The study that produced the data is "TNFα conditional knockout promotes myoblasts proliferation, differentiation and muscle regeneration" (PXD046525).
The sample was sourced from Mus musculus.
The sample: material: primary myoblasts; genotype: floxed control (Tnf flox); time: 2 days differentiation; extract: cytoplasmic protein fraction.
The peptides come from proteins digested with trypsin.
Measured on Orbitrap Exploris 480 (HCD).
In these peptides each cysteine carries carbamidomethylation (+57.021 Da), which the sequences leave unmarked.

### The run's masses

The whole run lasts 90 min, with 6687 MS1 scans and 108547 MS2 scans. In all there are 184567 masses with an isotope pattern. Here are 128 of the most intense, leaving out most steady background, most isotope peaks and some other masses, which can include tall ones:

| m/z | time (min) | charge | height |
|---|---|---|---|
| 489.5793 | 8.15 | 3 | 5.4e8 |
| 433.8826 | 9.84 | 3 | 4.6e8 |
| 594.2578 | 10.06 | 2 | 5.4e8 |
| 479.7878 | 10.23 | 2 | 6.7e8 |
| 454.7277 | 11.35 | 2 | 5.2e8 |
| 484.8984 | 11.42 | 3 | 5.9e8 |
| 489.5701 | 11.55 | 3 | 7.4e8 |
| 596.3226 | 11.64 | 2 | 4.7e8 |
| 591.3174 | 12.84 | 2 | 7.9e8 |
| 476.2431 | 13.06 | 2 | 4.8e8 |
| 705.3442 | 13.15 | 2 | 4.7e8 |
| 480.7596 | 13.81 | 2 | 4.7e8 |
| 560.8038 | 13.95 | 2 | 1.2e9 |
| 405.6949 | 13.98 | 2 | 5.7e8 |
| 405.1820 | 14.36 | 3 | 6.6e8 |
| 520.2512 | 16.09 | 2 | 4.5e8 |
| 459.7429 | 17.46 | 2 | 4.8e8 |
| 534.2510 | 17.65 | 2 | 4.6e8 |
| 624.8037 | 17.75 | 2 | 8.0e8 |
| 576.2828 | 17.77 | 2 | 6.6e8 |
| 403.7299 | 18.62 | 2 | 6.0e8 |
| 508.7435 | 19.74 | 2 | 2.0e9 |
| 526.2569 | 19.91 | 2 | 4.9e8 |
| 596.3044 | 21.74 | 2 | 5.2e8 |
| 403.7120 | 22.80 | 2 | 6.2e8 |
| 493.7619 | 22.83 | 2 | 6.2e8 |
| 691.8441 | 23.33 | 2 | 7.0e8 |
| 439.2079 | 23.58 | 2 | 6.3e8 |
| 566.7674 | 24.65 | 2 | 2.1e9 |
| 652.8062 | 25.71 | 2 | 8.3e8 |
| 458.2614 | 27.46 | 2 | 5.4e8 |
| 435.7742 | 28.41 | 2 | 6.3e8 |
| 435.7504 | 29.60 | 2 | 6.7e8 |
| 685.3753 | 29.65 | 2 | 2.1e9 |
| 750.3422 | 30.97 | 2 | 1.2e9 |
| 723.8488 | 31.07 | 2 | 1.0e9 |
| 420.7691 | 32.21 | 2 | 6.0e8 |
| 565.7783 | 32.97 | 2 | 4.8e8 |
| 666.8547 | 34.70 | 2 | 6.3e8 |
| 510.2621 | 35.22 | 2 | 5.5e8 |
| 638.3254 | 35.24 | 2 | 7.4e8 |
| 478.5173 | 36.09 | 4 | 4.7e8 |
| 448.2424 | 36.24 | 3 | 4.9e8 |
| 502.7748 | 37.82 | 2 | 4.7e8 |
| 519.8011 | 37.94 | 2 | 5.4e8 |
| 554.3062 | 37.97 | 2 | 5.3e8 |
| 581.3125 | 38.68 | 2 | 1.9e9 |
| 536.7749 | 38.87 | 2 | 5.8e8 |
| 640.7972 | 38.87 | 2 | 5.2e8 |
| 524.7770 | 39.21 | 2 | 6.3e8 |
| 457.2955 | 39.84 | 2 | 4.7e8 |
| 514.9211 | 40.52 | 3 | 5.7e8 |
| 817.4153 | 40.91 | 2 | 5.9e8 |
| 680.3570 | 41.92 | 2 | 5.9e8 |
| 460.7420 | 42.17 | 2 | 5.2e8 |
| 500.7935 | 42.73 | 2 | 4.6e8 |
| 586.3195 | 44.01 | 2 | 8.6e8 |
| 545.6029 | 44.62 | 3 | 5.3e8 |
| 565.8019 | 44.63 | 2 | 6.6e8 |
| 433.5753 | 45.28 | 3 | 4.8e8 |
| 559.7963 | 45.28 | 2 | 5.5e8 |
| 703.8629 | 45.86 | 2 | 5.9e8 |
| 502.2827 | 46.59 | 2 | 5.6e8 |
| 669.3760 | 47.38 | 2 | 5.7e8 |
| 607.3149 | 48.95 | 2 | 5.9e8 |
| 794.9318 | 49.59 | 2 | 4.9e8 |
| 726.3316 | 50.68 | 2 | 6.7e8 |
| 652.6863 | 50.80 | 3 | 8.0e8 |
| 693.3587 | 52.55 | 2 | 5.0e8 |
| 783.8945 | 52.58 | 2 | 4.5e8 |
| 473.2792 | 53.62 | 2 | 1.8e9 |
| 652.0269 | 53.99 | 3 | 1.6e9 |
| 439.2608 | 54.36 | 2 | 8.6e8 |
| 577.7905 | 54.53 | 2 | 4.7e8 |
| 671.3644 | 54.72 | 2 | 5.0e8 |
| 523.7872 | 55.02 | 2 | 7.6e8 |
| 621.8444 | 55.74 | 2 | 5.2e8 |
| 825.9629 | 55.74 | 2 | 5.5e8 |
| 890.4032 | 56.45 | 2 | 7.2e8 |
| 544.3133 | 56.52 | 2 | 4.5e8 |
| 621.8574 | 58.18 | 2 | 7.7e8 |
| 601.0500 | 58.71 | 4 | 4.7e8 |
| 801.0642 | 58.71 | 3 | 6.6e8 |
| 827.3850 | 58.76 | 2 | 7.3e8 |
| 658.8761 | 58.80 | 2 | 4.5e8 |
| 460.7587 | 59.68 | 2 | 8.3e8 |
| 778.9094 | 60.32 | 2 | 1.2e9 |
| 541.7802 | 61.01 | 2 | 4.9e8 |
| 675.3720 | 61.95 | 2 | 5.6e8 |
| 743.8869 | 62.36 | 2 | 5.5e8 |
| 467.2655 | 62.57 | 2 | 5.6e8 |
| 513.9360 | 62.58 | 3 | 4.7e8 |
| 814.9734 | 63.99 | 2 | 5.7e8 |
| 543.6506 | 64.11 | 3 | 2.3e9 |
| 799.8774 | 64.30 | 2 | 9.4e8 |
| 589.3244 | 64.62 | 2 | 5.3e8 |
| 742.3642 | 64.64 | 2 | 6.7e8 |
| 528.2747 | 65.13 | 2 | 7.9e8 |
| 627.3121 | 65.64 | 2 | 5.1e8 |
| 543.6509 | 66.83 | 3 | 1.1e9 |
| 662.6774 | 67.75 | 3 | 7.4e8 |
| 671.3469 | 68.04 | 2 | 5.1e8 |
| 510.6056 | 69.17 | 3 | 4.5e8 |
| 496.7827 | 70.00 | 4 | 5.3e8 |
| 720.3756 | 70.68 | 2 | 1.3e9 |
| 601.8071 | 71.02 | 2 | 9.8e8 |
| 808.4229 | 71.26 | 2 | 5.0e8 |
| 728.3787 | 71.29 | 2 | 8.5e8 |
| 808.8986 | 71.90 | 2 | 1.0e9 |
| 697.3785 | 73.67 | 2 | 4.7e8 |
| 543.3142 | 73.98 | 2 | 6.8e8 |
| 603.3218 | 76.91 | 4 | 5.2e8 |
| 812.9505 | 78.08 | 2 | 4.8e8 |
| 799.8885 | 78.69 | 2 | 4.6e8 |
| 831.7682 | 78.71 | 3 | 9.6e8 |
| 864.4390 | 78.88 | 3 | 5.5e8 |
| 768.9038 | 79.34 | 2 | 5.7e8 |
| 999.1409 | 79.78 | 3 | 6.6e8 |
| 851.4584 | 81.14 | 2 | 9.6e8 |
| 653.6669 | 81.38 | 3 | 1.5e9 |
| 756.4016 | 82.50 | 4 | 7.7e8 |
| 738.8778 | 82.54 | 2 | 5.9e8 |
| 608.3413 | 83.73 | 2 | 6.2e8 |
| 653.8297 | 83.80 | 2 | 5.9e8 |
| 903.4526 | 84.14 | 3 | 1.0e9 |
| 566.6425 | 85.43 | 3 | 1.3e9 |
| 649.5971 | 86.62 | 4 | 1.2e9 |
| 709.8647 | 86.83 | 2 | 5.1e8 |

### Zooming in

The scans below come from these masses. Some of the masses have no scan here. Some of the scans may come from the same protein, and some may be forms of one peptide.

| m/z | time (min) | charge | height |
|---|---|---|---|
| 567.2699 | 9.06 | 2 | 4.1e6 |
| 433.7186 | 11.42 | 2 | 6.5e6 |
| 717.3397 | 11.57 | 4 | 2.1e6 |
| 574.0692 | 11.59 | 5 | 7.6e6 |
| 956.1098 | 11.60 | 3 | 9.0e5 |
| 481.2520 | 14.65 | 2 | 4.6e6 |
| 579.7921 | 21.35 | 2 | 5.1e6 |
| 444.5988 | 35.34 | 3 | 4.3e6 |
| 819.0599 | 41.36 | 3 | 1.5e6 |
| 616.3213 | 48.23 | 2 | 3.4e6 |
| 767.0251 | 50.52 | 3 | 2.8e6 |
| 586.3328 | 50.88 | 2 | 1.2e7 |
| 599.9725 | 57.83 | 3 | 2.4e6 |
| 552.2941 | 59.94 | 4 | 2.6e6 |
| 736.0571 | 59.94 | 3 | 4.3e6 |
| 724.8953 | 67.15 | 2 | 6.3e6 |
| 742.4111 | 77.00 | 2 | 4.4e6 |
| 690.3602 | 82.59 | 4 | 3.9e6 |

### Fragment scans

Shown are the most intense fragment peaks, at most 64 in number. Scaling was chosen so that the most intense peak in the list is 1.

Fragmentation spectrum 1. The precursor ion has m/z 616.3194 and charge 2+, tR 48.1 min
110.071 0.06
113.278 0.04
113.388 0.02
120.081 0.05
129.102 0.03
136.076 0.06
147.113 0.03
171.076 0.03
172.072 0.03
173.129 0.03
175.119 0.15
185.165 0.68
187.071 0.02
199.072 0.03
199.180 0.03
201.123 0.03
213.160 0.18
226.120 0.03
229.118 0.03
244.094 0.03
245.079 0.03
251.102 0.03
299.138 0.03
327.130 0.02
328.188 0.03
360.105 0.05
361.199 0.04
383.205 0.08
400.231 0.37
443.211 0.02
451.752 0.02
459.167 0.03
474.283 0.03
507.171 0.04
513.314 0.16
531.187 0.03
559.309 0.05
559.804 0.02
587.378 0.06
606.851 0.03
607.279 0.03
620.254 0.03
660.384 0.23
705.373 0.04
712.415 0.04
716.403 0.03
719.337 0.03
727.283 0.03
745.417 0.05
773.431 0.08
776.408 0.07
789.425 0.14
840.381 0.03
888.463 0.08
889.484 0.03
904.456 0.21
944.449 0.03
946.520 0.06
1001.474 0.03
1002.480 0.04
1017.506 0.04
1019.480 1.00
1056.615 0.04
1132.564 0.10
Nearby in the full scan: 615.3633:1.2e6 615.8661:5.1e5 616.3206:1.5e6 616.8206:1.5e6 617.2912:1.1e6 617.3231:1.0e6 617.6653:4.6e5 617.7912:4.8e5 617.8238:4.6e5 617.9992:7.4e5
Best candidate: VIDDEFLPQR [0.99]
From: Microtubule-associated protein (Map4, A0A0G2JFH2)
Ion assignments: Imm-F = 120.081, y1 = 175.119, a2 = 185.165, int(ID-CO) = 201.123, b2 = 213.160, int(PQ) = 226.120, int(ID) = 229.118, int(DE) = 245.079, b3 = 328.188, int(DDE) = 360.105, y3-NH3 = 383.205, y3 = 400.231, b4 = 443.211, int(DDEF) = 507.171, y4 = 513.314, y5 = 660.384, y6 = 789.425, y7 = 904.456, y8-H2O = 1001.474, y8 = 1019.480, y9 = 1132.564
Apparently also in the isolation window: ESEDGELLWR [z=2] - y2 = 361.199, y3 = 474.283, y6 = 773.431, y7 = 888.463, y8 = 1017.506

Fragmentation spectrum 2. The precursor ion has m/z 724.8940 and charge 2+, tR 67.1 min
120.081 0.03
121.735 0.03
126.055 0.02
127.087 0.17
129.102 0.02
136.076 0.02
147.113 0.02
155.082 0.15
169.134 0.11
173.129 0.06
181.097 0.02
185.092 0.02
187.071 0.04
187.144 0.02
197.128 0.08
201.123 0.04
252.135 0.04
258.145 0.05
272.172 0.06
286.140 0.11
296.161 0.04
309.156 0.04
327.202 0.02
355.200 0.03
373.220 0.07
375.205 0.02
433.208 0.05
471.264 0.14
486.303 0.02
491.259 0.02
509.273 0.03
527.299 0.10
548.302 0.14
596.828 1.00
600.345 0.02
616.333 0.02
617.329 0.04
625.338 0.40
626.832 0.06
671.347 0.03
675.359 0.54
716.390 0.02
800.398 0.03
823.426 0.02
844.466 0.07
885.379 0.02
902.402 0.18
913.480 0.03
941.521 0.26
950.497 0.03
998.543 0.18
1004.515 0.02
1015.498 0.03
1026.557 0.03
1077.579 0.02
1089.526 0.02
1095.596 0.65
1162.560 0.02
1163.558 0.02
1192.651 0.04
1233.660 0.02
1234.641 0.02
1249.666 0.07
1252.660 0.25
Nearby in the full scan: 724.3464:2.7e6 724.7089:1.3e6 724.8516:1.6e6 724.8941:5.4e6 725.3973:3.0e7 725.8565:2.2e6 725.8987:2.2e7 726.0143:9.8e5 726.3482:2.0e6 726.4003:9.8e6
Best candidate: VPPELLEGSPPWK [0.99]
From: Microtubule-associated protein (Map4, A0A0G2JFH2)
Ion assignments: y1-H2O = 129.102, y1 = 147.113, a2 = 169.134, b2 = 197.128, y4 = 527.299, y11^2 = 626.832, y6 = 671.347, y12^2 = 675.359, parent-NH3^2 = 716.390, y7 = 800.398, y8 = 913.480, y9 = 1026.557, y11-H2O = 1234.641, y11 = 1252.660
Apparently also in the isolation window: SLGPPGPPFNITPR [z=2] - b2 = 201.123, b3 = 258.145, y2 = 272.172, b4 = 355.200, y3 = 373.220, y4 = 486.303, b6 = 509.273, y5 = 600.345, y7 = 844.466, y8 = 941.521, y9 = 998.543, b11 = 1077.579, y10 = 1095.596, y11 = 1192.651, y12 = 1249.666

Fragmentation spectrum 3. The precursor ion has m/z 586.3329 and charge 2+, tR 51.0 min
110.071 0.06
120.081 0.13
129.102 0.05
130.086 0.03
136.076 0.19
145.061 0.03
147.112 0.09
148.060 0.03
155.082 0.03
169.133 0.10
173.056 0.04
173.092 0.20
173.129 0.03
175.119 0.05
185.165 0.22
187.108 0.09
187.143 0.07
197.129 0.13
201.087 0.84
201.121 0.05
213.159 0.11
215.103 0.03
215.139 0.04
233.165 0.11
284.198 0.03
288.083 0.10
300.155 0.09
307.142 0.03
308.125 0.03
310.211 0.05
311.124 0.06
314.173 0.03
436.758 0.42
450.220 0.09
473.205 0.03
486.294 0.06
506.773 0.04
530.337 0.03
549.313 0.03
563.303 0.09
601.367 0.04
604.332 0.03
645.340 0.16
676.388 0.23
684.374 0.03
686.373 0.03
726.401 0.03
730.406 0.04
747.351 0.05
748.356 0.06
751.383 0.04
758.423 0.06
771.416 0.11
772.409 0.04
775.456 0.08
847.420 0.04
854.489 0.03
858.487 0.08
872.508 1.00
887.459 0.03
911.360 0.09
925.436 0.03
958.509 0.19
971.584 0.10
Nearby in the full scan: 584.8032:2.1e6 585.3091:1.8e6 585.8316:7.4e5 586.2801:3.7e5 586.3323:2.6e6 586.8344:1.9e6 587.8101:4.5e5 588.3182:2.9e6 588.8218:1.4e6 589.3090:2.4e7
Best candidate: AEVPVLLTSDK [0.99]
From: Microtubule-associated protein (Map4, A0A0G2JFH2)
Ion assignments: y1-H2O = 129.102, y1-NH3 = 130.086, y1 = 147.112, int(VP-CO) = 169.133, a2 = 173.092, int(LT-CO) = 187.143, int(VP) = 197.129, b2 = 201.087, int(LT) = 215.139, b3 = 300.155, int(PVL) = 310.211, y8^2 = 436.758, y4 = 450.220, y9^2 = 486.294, y5 = 563.303, y6 = 676.388, y7-NH3 = 758.423, y7 = 775.456, y8 = 872.508, y9 = 971.584
Apparently also in the isolation window: VLAELPQCLK [z=2] - b2 = 213.159, b3 = 284.198, y5 = 645.340, y7 = 887.459, y8 = 958.509

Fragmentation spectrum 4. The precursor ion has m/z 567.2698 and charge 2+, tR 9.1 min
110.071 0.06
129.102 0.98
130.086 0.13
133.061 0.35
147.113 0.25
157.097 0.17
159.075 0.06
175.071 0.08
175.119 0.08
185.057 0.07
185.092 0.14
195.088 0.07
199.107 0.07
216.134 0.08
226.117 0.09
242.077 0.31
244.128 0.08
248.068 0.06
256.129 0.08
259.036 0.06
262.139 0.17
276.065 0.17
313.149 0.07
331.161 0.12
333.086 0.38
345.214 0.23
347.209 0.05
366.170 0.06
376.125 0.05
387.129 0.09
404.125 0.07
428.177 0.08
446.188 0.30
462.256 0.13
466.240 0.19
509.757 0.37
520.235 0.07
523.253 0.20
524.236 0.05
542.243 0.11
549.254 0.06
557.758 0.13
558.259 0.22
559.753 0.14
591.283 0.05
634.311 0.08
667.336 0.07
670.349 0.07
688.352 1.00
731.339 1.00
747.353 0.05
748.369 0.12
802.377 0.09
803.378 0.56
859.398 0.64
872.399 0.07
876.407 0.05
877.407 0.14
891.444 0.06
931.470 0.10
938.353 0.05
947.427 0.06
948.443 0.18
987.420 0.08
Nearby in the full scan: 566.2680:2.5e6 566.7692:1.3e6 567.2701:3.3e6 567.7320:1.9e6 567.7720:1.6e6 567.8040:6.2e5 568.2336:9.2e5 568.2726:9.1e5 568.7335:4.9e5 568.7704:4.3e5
Best candidate: DSKDPESLDK [0.99]
From: Microtubule-associated protein (Map4, A0A0G2JFH2)
Ion assignments: y1-H2O = 129.102, y1-NH3 = 130.086, y1 = 147.113, a2 = 175.071, b2-H2O = 185.057, y2-H2O = 244.128, y2 = 262.139, b3-H2O = 313.149, b3 = 331.161, b4-H2O = 428.177, b4 = 446.188, y4 = 462.256, y8^2 = 466.240, y9^2 = 509.757, int(PESLD) = 542.243, parent-H2O^2 = 558.259, y6 = 688.352, y7 = 803.378, b8 = 872.399, y8 = 931.470, b9 = 987.420

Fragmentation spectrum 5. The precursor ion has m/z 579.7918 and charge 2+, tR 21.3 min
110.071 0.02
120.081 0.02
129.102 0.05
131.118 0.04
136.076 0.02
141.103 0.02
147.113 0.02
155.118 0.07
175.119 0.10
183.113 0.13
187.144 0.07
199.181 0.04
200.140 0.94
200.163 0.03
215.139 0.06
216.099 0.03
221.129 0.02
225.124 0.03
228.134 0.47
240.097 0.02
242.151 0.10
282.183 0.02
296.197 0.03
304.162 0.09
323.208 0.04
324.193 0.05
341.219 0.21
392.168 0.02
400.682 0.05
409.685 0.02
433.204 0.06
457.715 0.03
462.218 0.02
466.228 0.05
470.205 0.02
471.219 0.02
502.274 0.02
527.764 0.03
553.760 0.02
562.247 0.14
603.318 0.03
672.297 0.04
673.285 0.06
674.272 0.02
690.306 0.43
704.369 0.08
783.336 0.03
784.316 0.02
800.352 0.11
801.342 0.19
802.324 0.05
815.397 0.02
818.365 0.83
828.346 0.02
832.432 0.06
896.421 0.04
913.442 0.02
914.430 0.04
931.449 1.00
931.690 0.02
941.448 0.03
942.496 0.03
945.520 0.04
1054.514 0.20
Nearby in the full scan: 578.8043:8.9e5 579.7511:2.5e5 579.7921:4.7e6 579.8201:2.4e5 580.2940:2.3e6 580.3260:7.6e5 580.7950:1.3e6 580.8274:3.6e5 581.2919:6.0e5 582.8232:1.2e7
Best candidate: NLLQQEEER [0.99]
From: Microtubule-associated protein (Map4, A0A0G2JFH2)
Ion assignments: y1 = 175.119, a2 = 200.140, b2 = 228.134, int(LQ) = 242.151, y2 = 304.162, b3-H2O = 323.208, b3-NH3 = 324.193, b3 = 341.219, y6-H2O^2 = 400.682, y6^2 = 409.685, y3 = 433.204, y7-NH3^2 = 457.715, y7^2 = 466.228, y4 = 562.247, y5-H2O = 672.297, y5-NH3 = 673.285, y5 = 690.306, y6-H2O = 800.352, y6-NH3 = 801.342, y6 = 818.365, y7-H2O = 913.442, y7-NH3 = 914.430, y7 = 931.449

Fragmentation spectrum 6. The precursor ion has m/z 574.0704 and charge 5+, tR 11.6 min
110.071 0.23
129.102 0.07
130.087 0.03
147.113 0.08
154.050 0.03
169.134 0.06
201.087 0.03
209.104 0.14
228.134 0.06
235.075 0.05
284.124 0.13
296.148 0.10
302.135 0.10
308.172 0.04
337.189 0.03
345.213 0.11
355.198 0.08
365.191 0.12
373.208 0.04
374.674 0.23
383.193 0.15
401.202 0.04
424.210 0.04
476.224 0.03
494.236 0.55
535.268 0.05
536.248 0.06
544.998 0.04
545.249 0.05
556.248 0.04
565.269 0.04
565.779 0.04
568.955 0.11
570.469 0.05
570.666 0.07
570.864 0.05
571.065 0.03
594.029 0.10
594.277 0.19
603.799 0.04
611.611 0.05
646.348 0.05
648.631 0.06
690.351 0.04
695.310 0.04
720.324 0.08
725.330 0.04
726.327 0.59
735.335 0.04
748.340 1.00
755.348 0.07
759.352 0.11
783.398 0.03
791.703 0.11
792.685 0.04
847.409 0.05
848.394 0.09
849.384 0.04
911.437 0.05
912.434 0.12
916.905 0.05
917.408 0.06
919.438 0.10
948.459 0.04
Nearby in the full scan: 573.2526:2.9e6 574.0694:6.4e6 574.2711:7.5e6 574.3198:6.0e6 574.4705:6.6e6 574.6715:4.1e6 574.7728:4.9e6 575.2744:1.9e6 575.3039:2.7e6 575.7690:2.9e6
Best candidate: HAVGEPVSEQHWSSEHSAQHATEPTK [0.99]
From: Microtubule-associated protein (Map4, A0A0G2JFH2)
Ion assignments: Imm-H = 110.071, y1-H2O = 129.102, y1-NH3 = 130.087, y1 = 147.113, b2 = 209.104, int(AVG) = 228.134, int(GEP) = 284.124, b6^2 = 296.148, int(ATE) = 302.135, b3 = 308.172, y3 = 345.213, b4 = 365.191, y7-H2O^2 = 383.193, b5-H2O = 476.224, b5 = 494.236, y10^2 = 535.268, parent-H2O^5 = 570.469, parent-NH3^5 = 570.666, parent-NH3^5 isotope = 570.864, parent-NH3^5 2nd isotope = 571.065, y11^2 = 603.799, y16^3 = 611.611, y6 = 646.348, b7 = 690.351, b19^3 = 695.310, y19^3 = 726.327, y14^2 = 755.348, y20^3 = 759.352, y7 = 783.398, y21^3 = 791.703, y15^2 = 848.394, y16^2 = 916.905, y16^2 isotope = 917.408

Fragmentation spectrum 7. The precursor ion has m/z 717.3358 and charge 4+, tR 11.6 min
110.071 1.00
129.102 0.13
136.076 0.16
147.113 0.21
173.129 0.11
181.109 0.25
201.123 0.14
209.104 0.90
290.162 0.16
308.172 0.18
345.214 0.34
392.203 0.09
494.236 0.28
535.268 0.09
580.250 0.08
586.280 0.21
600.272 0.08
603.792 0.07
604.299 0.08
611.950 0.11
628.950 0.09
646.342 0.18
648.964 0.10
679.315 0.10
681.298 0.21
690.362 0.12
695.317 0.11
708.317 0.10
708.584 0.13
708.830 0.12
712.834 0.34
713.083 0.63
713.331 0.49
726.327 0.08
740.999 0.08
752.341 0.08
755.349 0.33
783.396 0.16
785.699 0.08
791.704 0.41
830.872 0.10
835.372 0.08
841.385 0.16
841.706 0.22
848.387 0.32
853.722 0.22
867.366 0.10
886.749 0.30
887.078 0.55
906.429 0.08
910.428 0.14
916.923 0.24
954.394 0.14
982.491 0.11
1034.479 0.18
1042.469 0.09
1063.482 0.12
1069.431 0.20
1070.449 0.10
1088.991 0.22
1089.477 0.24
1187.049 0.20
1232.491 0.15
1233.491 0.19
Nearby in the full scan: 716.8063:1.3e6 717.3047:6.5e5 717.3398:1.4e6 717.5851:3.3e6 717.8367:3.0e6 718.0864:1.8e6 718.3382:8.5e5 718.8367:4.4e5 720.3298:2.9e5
The same neutral mass as scan 6, at another charge and at about the same time. The peaks in common include that scan's y7, y10^2, y11^2, y14^2, y15^2, y16^2, y19^3 and y21^3.
Best candidate: HAVGEPVSEQHWSSEHSAQHATEPTK [0.99]
From: Microtubule-associated protein (Map4, A0A0G2JFH2)
Ion assignments: Imm-H = 110.071, y1-H2O = 129.102, y1 = 147.113, a2 = 181.109, b2 = 209.104, b3-H2O = 290.162, b3 = 308.172, y3 = 345.214, y7^2 = 392.203, b5 = 494.236, y10^2 = 535.268, b11^2 = 586.280, y11^2 = 603.792, y11^2 isotope = 604.299, b17^3 = 628.950, y6 = 646.342, b12^2 = 679.315, b7 = 690.362, b19^3 = 695.317, parent-H2O^4 = 712.834, parent-NH3^4 = 713.083, parent-NH3^4 isotope = 713.331, y19^3 = 726.327, b20^3 = 740.999, y14^2 = 755.349, y7 = 783.396, y21^3 = 791.704, b15^2 = 830.872, b23^3 = 841.385, y15^2 = 848.387, y23^3 = 853.722, y24^3 = 886.749, y24^3 isotope = 887.078, b9 = 906.429, y25^3 = 910.428, y16^2 = 916.923, y9 = 982.491, b10 = 1034.479, b19^2 = 1042.469, y19^2 = 1088.991, y21^2 = 1187.049

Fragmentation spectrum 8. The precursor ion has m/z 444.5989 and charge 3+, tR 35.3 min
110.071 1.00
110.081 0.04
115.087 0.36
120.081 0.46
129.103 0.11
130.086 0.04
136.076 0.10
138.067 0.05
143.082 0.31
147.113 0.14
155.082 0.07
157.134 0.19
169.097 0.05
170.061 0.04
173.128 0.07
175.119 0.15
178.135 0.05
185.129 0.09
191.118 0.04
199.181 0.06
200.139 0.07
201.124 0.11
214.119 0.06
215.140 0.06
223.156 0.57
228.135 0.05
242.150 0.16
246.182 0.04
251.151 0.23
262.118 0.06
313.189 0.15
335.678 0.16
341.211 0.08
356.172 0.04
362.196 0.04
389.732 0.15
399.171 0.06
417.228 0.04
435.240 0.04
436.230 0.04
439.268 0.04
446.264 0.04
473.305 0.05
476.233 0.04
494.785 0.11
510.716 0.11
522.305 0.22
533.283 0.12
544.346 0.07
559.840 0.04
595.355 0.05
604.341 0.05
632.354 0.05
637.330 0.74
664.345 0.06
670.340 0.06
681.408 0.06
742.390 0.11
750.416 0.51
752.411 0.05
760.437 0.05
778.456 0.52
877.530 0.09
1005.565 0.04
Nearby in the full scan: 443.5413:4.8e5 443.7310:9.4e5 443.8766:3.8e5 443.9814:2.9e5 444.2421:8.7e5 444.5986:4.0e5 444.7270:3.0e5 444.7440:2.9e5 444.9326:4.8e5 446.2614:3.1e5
Best candidate: AAALQVPHAVGAVK [0.99]
From: Microtubule-associated protein (Map4, A0A0G2JFH2)
Ion assignments: Imm-H = 110.071, a2 = 115.087, y1-H2O = 129.103, y1-NH3 = 130.086, b2 = 143.082, y1 = 147.113, b3 = 214.119, int(AVG) = 228.135, y2 = 246.182, int(ALQ) = 313.189, y7^2 = 341.211, y8^2 = 389.732, y9^2 = 439.268, y5 = 473.305, y10-NH3^2 = 494.785, int(PHAVGA) = 533.283, y6 = 544.346, y11^2 = 559.840, y12^2 = 595.355, y7 = 681.408, y8 = 778.456, y9 = 877.530

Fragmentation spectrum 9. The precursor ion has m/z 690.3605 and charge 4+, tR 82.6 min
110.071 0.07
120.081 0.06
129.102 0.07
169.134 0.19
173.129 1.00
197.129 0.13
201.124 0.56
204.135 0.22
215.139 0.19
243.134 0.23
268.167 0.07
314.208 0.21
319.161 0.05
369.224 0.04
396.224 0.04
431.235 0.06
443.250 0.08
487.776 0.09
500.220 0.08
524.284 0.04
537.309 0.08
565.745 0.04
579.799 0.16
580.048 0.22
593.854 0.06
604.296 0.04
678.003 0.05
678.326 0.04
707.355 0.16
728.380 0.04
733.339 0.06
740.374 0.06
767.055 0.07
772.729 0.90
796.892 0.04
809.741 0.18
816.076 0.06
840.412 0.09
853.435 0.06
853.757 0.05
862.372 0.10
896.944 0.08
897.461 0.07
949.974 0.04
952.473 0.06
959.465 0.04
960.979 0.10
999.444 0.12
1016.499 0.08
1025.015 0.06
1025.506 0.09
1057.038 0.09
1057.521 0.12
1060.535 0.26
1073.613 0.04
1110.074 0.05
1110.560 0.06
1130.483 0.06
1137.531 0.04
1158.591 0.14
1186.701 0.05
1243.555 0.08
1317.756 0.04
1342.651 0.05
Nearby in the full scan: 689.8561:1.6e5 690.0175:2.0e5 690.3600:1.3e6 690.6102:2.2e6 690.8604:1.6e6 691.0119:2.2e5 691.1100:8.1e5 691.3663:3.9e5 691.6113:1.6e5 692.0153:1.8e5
Best candidate: SILEPVAQQISHLVIMHEEGEVDGK [0.99]
From: Vinculin (Vcl, Q64727)
Ion assignments: Imm-H = 110.071, y1-H2O = 129.102, int(PV-CO) = 169.134, a2 = 173.129, int(PV) = 197.129, b2 = 201.124, y2 = 204.135, int(LE-CO) = 215.139, int(LE) = 243.134, int(PVA) = 268.167, b3 = 314.208, y3 = 319.161, int(PVAQ) = 396.224, b4 = 443.250, y9^2 = 500.220, int(PVAQQ) = 524.284, y10^2 = 565.745, y6 = 604.296, y19^3 = 707.355, y7 = 733.339, y20^3 = 740.374, y21^3 = 772.729, y14^2 = 796.892, y15^2 = 840.412, y23^3 = 853.435, y8 = 862.372, y16^2 = 896.944, y17-NH3^2 = 952.473, y17^2 = 960.979, y9 = 999.444, y18-NH3^2 = 1016.499, y18^2 = 1025.015, y19^2 = 1060.535, y20^2 = 1110.074, y10 = 1130.483, y21^2 = 1158.591, y11 = 1243.555, y12 = 1342.651

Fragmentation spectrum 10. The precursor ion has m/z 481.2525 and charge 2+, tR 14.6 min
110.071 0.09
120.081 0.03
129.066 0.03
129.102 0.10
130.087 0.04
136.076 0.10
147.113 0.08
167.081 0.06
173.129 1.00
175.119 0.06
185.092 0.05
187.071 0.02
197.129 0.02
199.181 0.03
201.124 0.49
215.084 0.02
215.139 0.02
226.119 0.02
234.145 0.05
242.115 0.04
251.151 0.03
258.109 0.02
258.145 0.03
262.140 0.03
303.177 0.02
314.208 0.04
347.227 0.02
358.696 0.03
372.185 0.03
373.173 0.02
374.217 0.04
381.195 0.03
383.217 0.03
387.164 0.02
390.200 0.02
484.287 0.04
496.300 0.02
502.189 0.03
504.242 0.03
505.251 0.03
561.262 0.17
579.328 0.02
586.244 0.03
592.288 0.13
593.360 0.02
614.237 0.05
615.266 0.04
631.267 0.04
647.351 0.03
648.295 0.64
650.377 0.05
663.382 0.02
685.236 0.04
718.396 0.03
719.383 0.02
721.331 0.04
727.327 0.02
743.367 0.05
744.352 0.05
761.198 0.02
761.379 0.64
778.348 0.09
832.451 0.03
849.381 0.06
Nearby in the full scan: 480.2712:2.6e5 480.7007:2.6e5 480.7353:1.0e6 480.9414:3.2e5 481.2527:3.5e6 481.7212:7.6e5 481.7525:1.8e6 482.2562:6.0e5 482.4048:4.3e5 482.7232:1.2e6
Best candidate: SLLSGNQDK [0.99]
From: Microtubule-associated protein (Map4, A0A0G2JFH2)
Ion assignments: y1-H2O = 129.102, y1-NH3 = 130.087, y1 = 147.113, a2 = 173.129, b2 = 201.124, int(LSG) = 258.145, y2 = 262.140, b3 = 314.208, y3-H2O = 372.185, y3-NH3 = 373.173, y7^2 = 381.195, int(SGNQ) = 387.164, y3 = 390.200, y4 = 504.242, y5 = 561.262, y6-NH3 = 631.267, y6 = 648.295, y7-H2O = 743.367, y7-NH3 = 744.352, y7 = 761.379

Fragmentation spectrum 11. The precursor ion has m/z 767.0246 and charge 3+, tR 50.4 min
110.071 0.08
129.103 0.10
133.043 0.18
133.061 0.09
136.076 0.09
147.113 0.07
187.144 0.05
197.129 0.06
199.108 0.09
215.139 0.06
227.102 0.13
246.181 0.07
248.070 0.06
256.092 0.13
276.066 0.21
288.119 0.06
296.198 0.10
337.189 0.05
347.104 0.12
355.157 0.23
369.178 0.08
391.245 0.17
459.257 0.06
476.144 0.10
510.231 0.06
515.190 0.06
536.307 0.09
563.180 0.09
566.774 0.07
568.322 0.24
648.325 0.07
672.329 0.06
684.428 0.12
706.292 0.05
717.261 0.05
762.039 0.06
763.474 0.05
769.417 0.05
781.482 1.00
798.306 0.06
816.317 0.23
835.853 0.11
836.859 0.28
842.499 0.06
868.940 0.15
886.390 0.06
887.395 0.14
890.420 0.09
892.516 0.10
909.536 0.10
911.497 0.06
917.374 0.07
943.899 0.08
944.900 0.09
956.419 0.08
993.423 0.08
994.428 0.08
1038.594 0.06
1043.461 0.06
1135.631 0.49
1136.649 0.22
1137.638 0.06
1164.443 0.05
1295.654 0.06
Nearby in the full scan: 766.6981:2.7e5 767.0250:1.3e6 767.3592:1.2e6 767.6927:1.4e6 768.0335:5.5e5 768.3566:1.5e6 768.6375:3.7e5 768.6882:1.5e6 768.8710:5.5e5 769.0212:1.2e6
Best candidate: DCAESPGVTSCPEQPPEIVVK [0.99]
From: Microtubule-associated protein (Map4, A0A0G2JFH2)
Ion assignments: y1-H2O = 129.103, Imm-C(cam) = 133.043, y1 = 147.113, int(PE-CO) = 199.108, int(PE) = 227.102, y2 = 246.181, a2 = 248.070, b2 = 276.066, int(AES) = 288.119, b3 = 347.104, y7^2 = 391.245, b4 = 476.144, int(CPEQ) = 515.190, int(PPEIV) = 536.307, b5 = 563.180, y10^2 = 568.322, y11^2 = 648.325, y6 = 684.428, b7 = 717.261, y7-H2O = 763.474, y7 = 781.482, b8-H2O = 798.306, b8 = 816.317, y16^2 = 868.940, y8-NH3 = 892.516, y8 = 909.536, b9 = 917.374, y9 = 1038.594, y10 = 1135.631, b11 = 1164.443, y11 = 1295.654

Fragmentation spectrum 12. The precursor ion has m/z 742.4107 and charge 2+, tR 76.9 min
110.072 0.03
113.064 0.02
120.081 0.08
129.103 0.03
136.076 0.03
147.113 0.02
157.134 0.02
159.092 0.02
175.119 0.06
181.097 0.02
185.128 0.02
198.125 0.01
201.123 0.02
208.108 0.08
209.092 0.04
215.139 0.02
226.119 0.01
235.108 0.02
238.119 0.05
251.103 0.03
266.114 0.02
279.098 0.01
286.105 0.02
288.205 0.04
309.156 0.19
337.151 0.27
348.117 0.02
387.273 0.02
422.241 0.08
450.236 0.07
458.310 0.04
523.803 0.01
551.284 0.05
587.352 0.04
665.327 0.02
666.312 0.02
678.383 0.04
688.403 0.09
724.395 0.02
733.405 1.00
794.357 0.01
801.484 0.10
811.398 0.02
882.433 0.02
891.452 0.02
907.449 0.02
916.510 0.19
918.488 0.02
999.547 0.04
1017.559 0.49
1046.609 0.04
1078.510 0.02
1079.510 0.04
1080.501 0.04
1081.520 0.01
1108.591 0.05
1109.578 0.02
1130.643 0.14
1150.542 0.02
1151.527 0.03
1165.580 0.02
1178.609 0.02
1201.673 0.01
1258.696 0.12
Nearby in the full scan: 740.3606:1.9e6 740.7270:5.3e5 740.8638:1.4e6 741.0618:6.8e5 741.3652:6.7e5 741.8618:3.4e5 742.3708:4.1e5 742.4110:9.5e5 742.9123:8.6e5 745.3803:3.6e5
Best candidate: QPGAITDLTEAVLR [0.99]
From: Microtubule-associated protein (Map4, A0A0G2JFH2)
Ion assignments: int(AI-CO) = 157.134, y1 = 175.119, int(AI) = 185.128, a2 = 198.125, b2-H2O = 208.108, b2-NH3 = 209.092, int(IT) = 215.139, b2 = 226.119, b3-NH3 = 266.114, y2 = 288.205, b4-NH3 = 337.151, y3 = 387.273, b5-NH3 = 450.236, y4 = 458.310, b6-NH3 = 551.284, y5 = 587.352, b7-H2O = 665.327, b7-NH3 = 666.312, y13^2 = 678.383, y6 = 688.403, parent-H2O^2 = 733.405, y7 = 801.484, y8 = 916.510, y9-H2O = 999.547, y9 = 1017.559, y10 = 1130.643, b12-H2O = 1178.609, y11 = 1201.673, y12 = 1258.696

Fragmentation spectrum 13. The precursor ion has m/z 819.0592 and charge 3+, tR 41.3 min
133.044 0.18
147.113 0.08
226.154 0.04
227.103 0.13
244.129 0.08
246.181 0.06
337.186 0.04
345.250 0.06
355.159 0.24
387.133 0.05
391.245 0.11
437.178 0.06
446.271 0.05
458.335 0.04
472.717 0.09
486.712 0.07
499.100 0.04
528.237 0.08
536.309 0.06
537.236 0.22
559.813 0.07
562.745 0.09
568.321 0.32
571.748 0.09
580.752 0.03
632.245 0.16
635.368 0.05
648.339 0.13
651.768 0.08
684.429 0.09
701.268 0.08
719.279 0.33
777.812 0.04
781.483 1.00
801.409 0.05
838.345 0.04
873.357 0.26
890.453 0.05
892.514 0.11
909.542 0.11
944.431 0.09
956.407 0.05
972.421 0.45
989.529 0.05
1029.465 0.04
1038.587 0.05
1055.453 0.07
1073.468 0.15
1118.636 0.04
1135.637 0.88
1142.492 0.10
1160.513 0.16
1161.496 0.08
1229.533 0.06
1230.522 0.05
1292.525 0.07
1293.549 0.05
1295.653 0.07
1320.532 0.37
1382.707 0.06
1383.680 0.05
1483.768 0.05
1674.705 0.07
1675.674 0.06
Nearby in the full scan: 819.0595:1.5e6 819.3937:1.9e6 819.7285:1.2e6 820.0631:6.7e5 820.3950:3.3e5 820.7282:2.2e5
Against scan 11, this peptide measures about 156.10 Da heavier. The peaks in common include that scan's y7, y7^2, y8, y9, y10, y10^2, y11 and y11^2. Shifted by that mass: that scan's b4 to 632.245 (b5 here), b5 to 719.279 (b6 here), b7 to 873.357 (b8 here), b8 to 972.421 (b9 here), b9 to 1073.468 (b10 here).
Best candidate: RDCAESPGVTSCPEQPPEIVVK [0.99]
From: Microtubule-associated protein (Map4, A0A0G2JFH2)
Ion assignments: Imm-C(cam) = 133.044, y1 = 147.113, int(PE) = 227.103, y2 = 246.181, y3 = 345.250, int(PEQ) = 355.159, int(CPE) = 387.133, y7^2 = 391.245, b8^2 = 437.178, y8-H2O^2 = 446.271, y4 = 458.335, b9^2 = 486.712, b10-H2O^2 = 528.237, int(PPEIV) = 536.309, b10^2 = 537.236, y10-NH3^2 = 559.813, y10^2 = 568.321, b11-H2O^2 = 571.748, b11^2 = 580.752, b5 = 632.245, y11^2 = 648.339, b12-H2O^2 = 651.768, y6 = 684.429, b6-H2O = 701.268, b6 = 719.279, y7 = 781.483, b8 = 873.357, y8-NH3 = 892.514, y8 = 909.542, a9 = 944.431, b9 = 972.421, y9 = 1038.587, b10-H2O = 1055.453, b10 = 1073.468, y10 = 1135.637, b11-H2O = 1142.492, b11 = 1160.513, y11 = 1295.653, b12 = 1320.532, y12 = 1382.707, y13 = 1483.768, b15 = 1674.705

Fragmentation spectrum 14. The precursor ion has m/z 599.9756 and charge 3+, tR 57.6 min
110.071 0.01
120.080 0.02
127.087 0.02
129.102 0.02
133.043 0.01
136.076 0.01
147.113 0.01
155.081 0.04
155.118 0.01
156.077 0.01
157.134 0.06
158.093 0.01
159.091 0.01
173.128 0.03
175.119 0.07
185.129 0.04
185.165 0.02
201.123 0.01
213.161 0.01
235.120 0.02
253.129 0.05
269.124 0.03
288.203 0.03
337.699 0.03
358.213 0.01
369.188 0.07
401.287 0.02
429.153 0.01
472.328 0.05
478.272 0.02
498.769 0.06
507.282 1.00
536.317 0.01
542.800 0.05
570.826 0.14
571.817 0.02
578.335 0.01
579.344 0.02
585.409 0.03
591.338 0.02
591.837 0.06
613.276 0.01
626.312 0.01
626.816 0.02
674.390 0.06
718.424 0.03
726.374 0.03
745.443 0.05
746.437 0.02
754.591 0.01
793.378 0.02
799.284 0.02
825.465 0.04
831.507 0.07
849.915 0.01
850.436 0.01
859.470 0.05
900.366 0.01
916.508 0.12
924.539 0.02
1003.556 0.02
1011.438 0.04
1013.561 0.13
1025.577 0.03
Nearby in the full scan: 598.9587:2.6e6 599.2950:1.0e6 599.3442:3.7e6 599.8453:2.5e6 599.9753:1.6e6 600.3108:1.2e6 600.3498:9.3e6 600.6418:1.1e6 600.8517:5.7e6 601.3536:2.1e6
Best candidate: VLDTHADSGDLPVSLMK [0.90]
From: Microtubule-associated protein (Map4, A0A0G2JFH2)
Ion assignments: Imm-H = 110.071, y1-H2O = 129.102, y1 = 147.113, a2 = 185.165, b2 = 213.161, y6^2 = 337.699, y4 = 478.272, y6 = 674.390, y15^2 = 793.378, y16^2 = 849.915, b10 = 1011.438
Apparently also in the isolation window: LAPGNCLAILR [z=2] - y1 = 175.119, b2 = 185.129, y2 = 288.203, y3 = 401.287, y5 = 585.409, b6 = 613.276, y6 = 745.443, y8 = 916.508, y9 = 1013.561

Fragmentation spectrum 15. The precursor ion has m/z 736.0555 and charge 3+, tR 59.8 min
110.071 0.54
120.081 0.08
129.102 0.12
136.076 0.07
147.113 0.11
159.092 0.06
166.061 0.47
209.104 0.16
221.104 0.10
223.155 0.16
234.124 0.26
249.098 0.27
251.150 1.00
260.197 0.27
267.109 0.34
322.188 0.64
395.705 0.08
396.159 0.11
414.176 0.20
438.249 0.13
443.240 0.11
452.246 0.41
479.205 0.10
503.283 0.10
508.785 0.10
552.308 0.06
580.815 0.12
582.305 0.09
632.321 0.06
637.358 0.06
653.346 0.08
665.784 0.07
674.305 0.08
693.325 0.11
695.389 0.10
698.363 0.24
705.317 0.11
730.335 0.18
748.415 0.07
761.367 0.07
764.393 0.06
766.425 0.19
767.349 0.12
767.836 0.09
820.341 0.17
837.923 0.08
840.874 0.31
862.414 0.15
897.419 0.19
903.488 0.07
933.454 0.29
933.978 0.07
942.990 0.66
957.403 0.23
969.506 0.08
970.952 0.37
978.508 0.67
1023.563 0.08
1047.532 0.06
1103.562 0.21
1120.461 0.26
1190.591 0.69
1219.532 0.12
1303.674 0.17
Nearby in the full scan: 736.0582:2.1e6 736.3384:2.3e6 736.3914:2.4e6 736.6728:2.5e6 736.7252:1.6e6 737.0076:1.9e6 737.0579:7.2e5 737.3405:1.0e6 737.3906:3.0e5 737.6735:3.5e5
Best candidate: IHAPLFSHISGIATEEGADLK [0.99]
From: Microtubule-associated protein (Map4, A0A0G2JFH2)
Ion assignments: Imm-H = 110.071, Imm-F = 120.081, y1-H2O = 129.102, y1 = 147.113, int(HA) = 209.104, a2 = 223.155, b2 = 251.150, y2 = 260.197, b3 = 322.188, b8-H2O^2 = 443.240, b8^2 = 452.246, y5 = 503.283, b9^2 = 508.785, b10^2 = 552.308, b11^2 = 580.815, int(PLFSH) = 582.305, y6 = 632.321, b12^2 = 637.358, int(PLFSHI) = 695.389, y20^3 = 698.363, b7-H2O = 748.415, y7 = 761.367, y15^2 = 764.393, b7 = 766.425, y16^2 = 837.923, y8 = 862.414, b8 = 903.488, y9 = 933.454, y18-H2O^2 = 933.978, y18^2 = 942.990, y19-H2O^2 = 969.506, y19^2 = 978.508, y11 = 1103.562, y12 = 1190.591, y13 = 1303.674
Apparently also in the isolation window: EHFIFWQVYHDSEEGQR [z=3] - b2 = 267.109, b3 = 414.176, y6 = 705.317, y7 = 820.341, y8 = 957.403, y9 = 1120.461, y10 = 1219.532

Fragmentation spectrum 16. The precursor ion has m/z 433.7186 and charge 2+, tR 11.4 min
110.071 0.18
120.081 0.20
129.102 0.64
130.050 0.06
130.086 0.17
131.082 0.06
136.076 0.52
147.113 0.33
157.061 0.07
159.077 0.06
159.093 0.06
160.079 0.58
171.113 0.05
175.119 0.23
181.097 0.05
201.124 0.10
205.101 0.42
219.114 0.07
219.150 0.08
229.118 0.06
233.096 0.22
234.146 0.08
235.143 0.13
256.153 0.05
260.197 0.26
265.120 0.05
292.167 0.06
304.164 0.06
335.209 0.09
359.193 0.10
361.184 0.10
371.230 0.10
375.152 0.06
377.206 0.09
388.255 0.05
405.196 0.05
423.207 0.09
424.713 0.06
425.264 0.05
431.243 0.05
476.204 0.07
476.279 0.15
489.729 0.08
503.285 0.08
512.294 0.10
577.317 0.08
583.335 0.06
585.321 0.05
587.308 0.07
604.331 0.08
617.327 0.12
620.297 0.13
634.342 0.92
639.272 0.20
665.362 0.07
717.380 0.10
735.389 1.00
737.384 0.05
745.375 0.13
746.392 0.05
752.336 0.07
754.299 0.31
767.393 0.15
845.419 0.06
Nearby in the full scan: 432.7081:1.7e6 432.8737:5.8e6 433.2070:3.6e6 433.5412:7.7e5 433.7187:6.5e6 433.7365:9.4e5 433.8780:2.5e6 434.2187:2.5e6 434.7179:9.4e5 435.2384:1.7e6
Best candidate: MTGTSELK [0.99]
From: Microtubule-associated protein (Map4, A0A0G2JFH2)
Ion assignments: y1-H2O = 129.102, y1-NH3 = 130.086, y1 = 147.113, a2 = 205.101, b2 = 233.096, y2 = 260.197, y7-H2O^2 = 359.193, y3-H2O = 371.230, int(GTSE) = 375.152, parent-H2O^2 = 424.713, y4 = 476.279, y5 = 577.317, y6 = 634.342, y7-H2O = 717.380, y7 = 735.389

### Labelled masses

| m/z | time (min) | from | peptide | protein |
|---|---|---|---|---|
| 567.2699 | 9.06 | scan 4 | DSKDPESLDK | Map4 |
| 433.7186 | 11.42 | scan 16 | MTGTSELK | Map4 |
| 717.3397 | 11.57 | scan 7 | HAVGEPVSEQHWSSEHSAQHATEPTK | Map4 |
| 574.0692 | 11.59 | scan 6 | HAVGEPVSEQHWSSEHSAQHATEPTK | Map4 |
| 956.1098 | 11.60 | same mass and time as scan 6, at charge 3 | HAVGEPVSEQHWSSEHSAQHATEPTK | Map4 |
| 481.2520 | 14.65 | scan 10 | SLLSGNQDK | Map4 |
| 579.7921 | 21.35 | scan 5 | NLLQQEEER | Map4 |
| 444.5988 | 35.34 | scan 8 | AAALQVPHAVGAVK | Map4 |
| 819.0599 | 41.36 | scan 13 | RDCAESPGVTSCPEQPPEIVVK | Map4 |
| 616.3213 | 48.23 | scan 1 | VIDDEFLPQR | Map4 |
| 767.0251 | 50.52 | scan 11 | DCAESPGVTSCPEQPPEIVVK | Map4 |
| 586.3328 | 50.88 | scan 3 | AEVPVLLTSDK | Map4 |
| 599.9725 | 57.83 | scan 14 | VLDTHADSGDLPVSLMK | Map4 |
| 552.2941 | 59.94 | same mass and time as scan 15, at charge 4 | IHAPLFSHISGIATEEGADLK | Map4 |
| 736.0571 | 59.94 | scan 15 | IHAPLFSHISGIATEEGADLK | Map4 |
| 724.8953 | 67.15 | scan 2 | VPPELLEGSPPWK | Map4 |
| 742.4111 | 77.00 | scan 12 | QPGAITDLTEAVLR | Map4 |
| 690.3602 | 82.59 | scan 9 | SILEPVAQQISHLVIMHEEGEVDGK | Vcl |

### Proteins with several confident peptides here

- Scans 1, 2, 3, 4, 5, 6, 7, 8, 10, 11, 12, 13, 14, 15 and 16: 14 peptides of Microtubule-associated protein (Map4, A0A0G2JFH2). These scans cover residues 64-76, 108-117, 195-216, 231-248, 333-346, 413-423, 457-470, 597-617, 864-889, 909-925, 960-969 and 1041-1048 of its 1441 residues.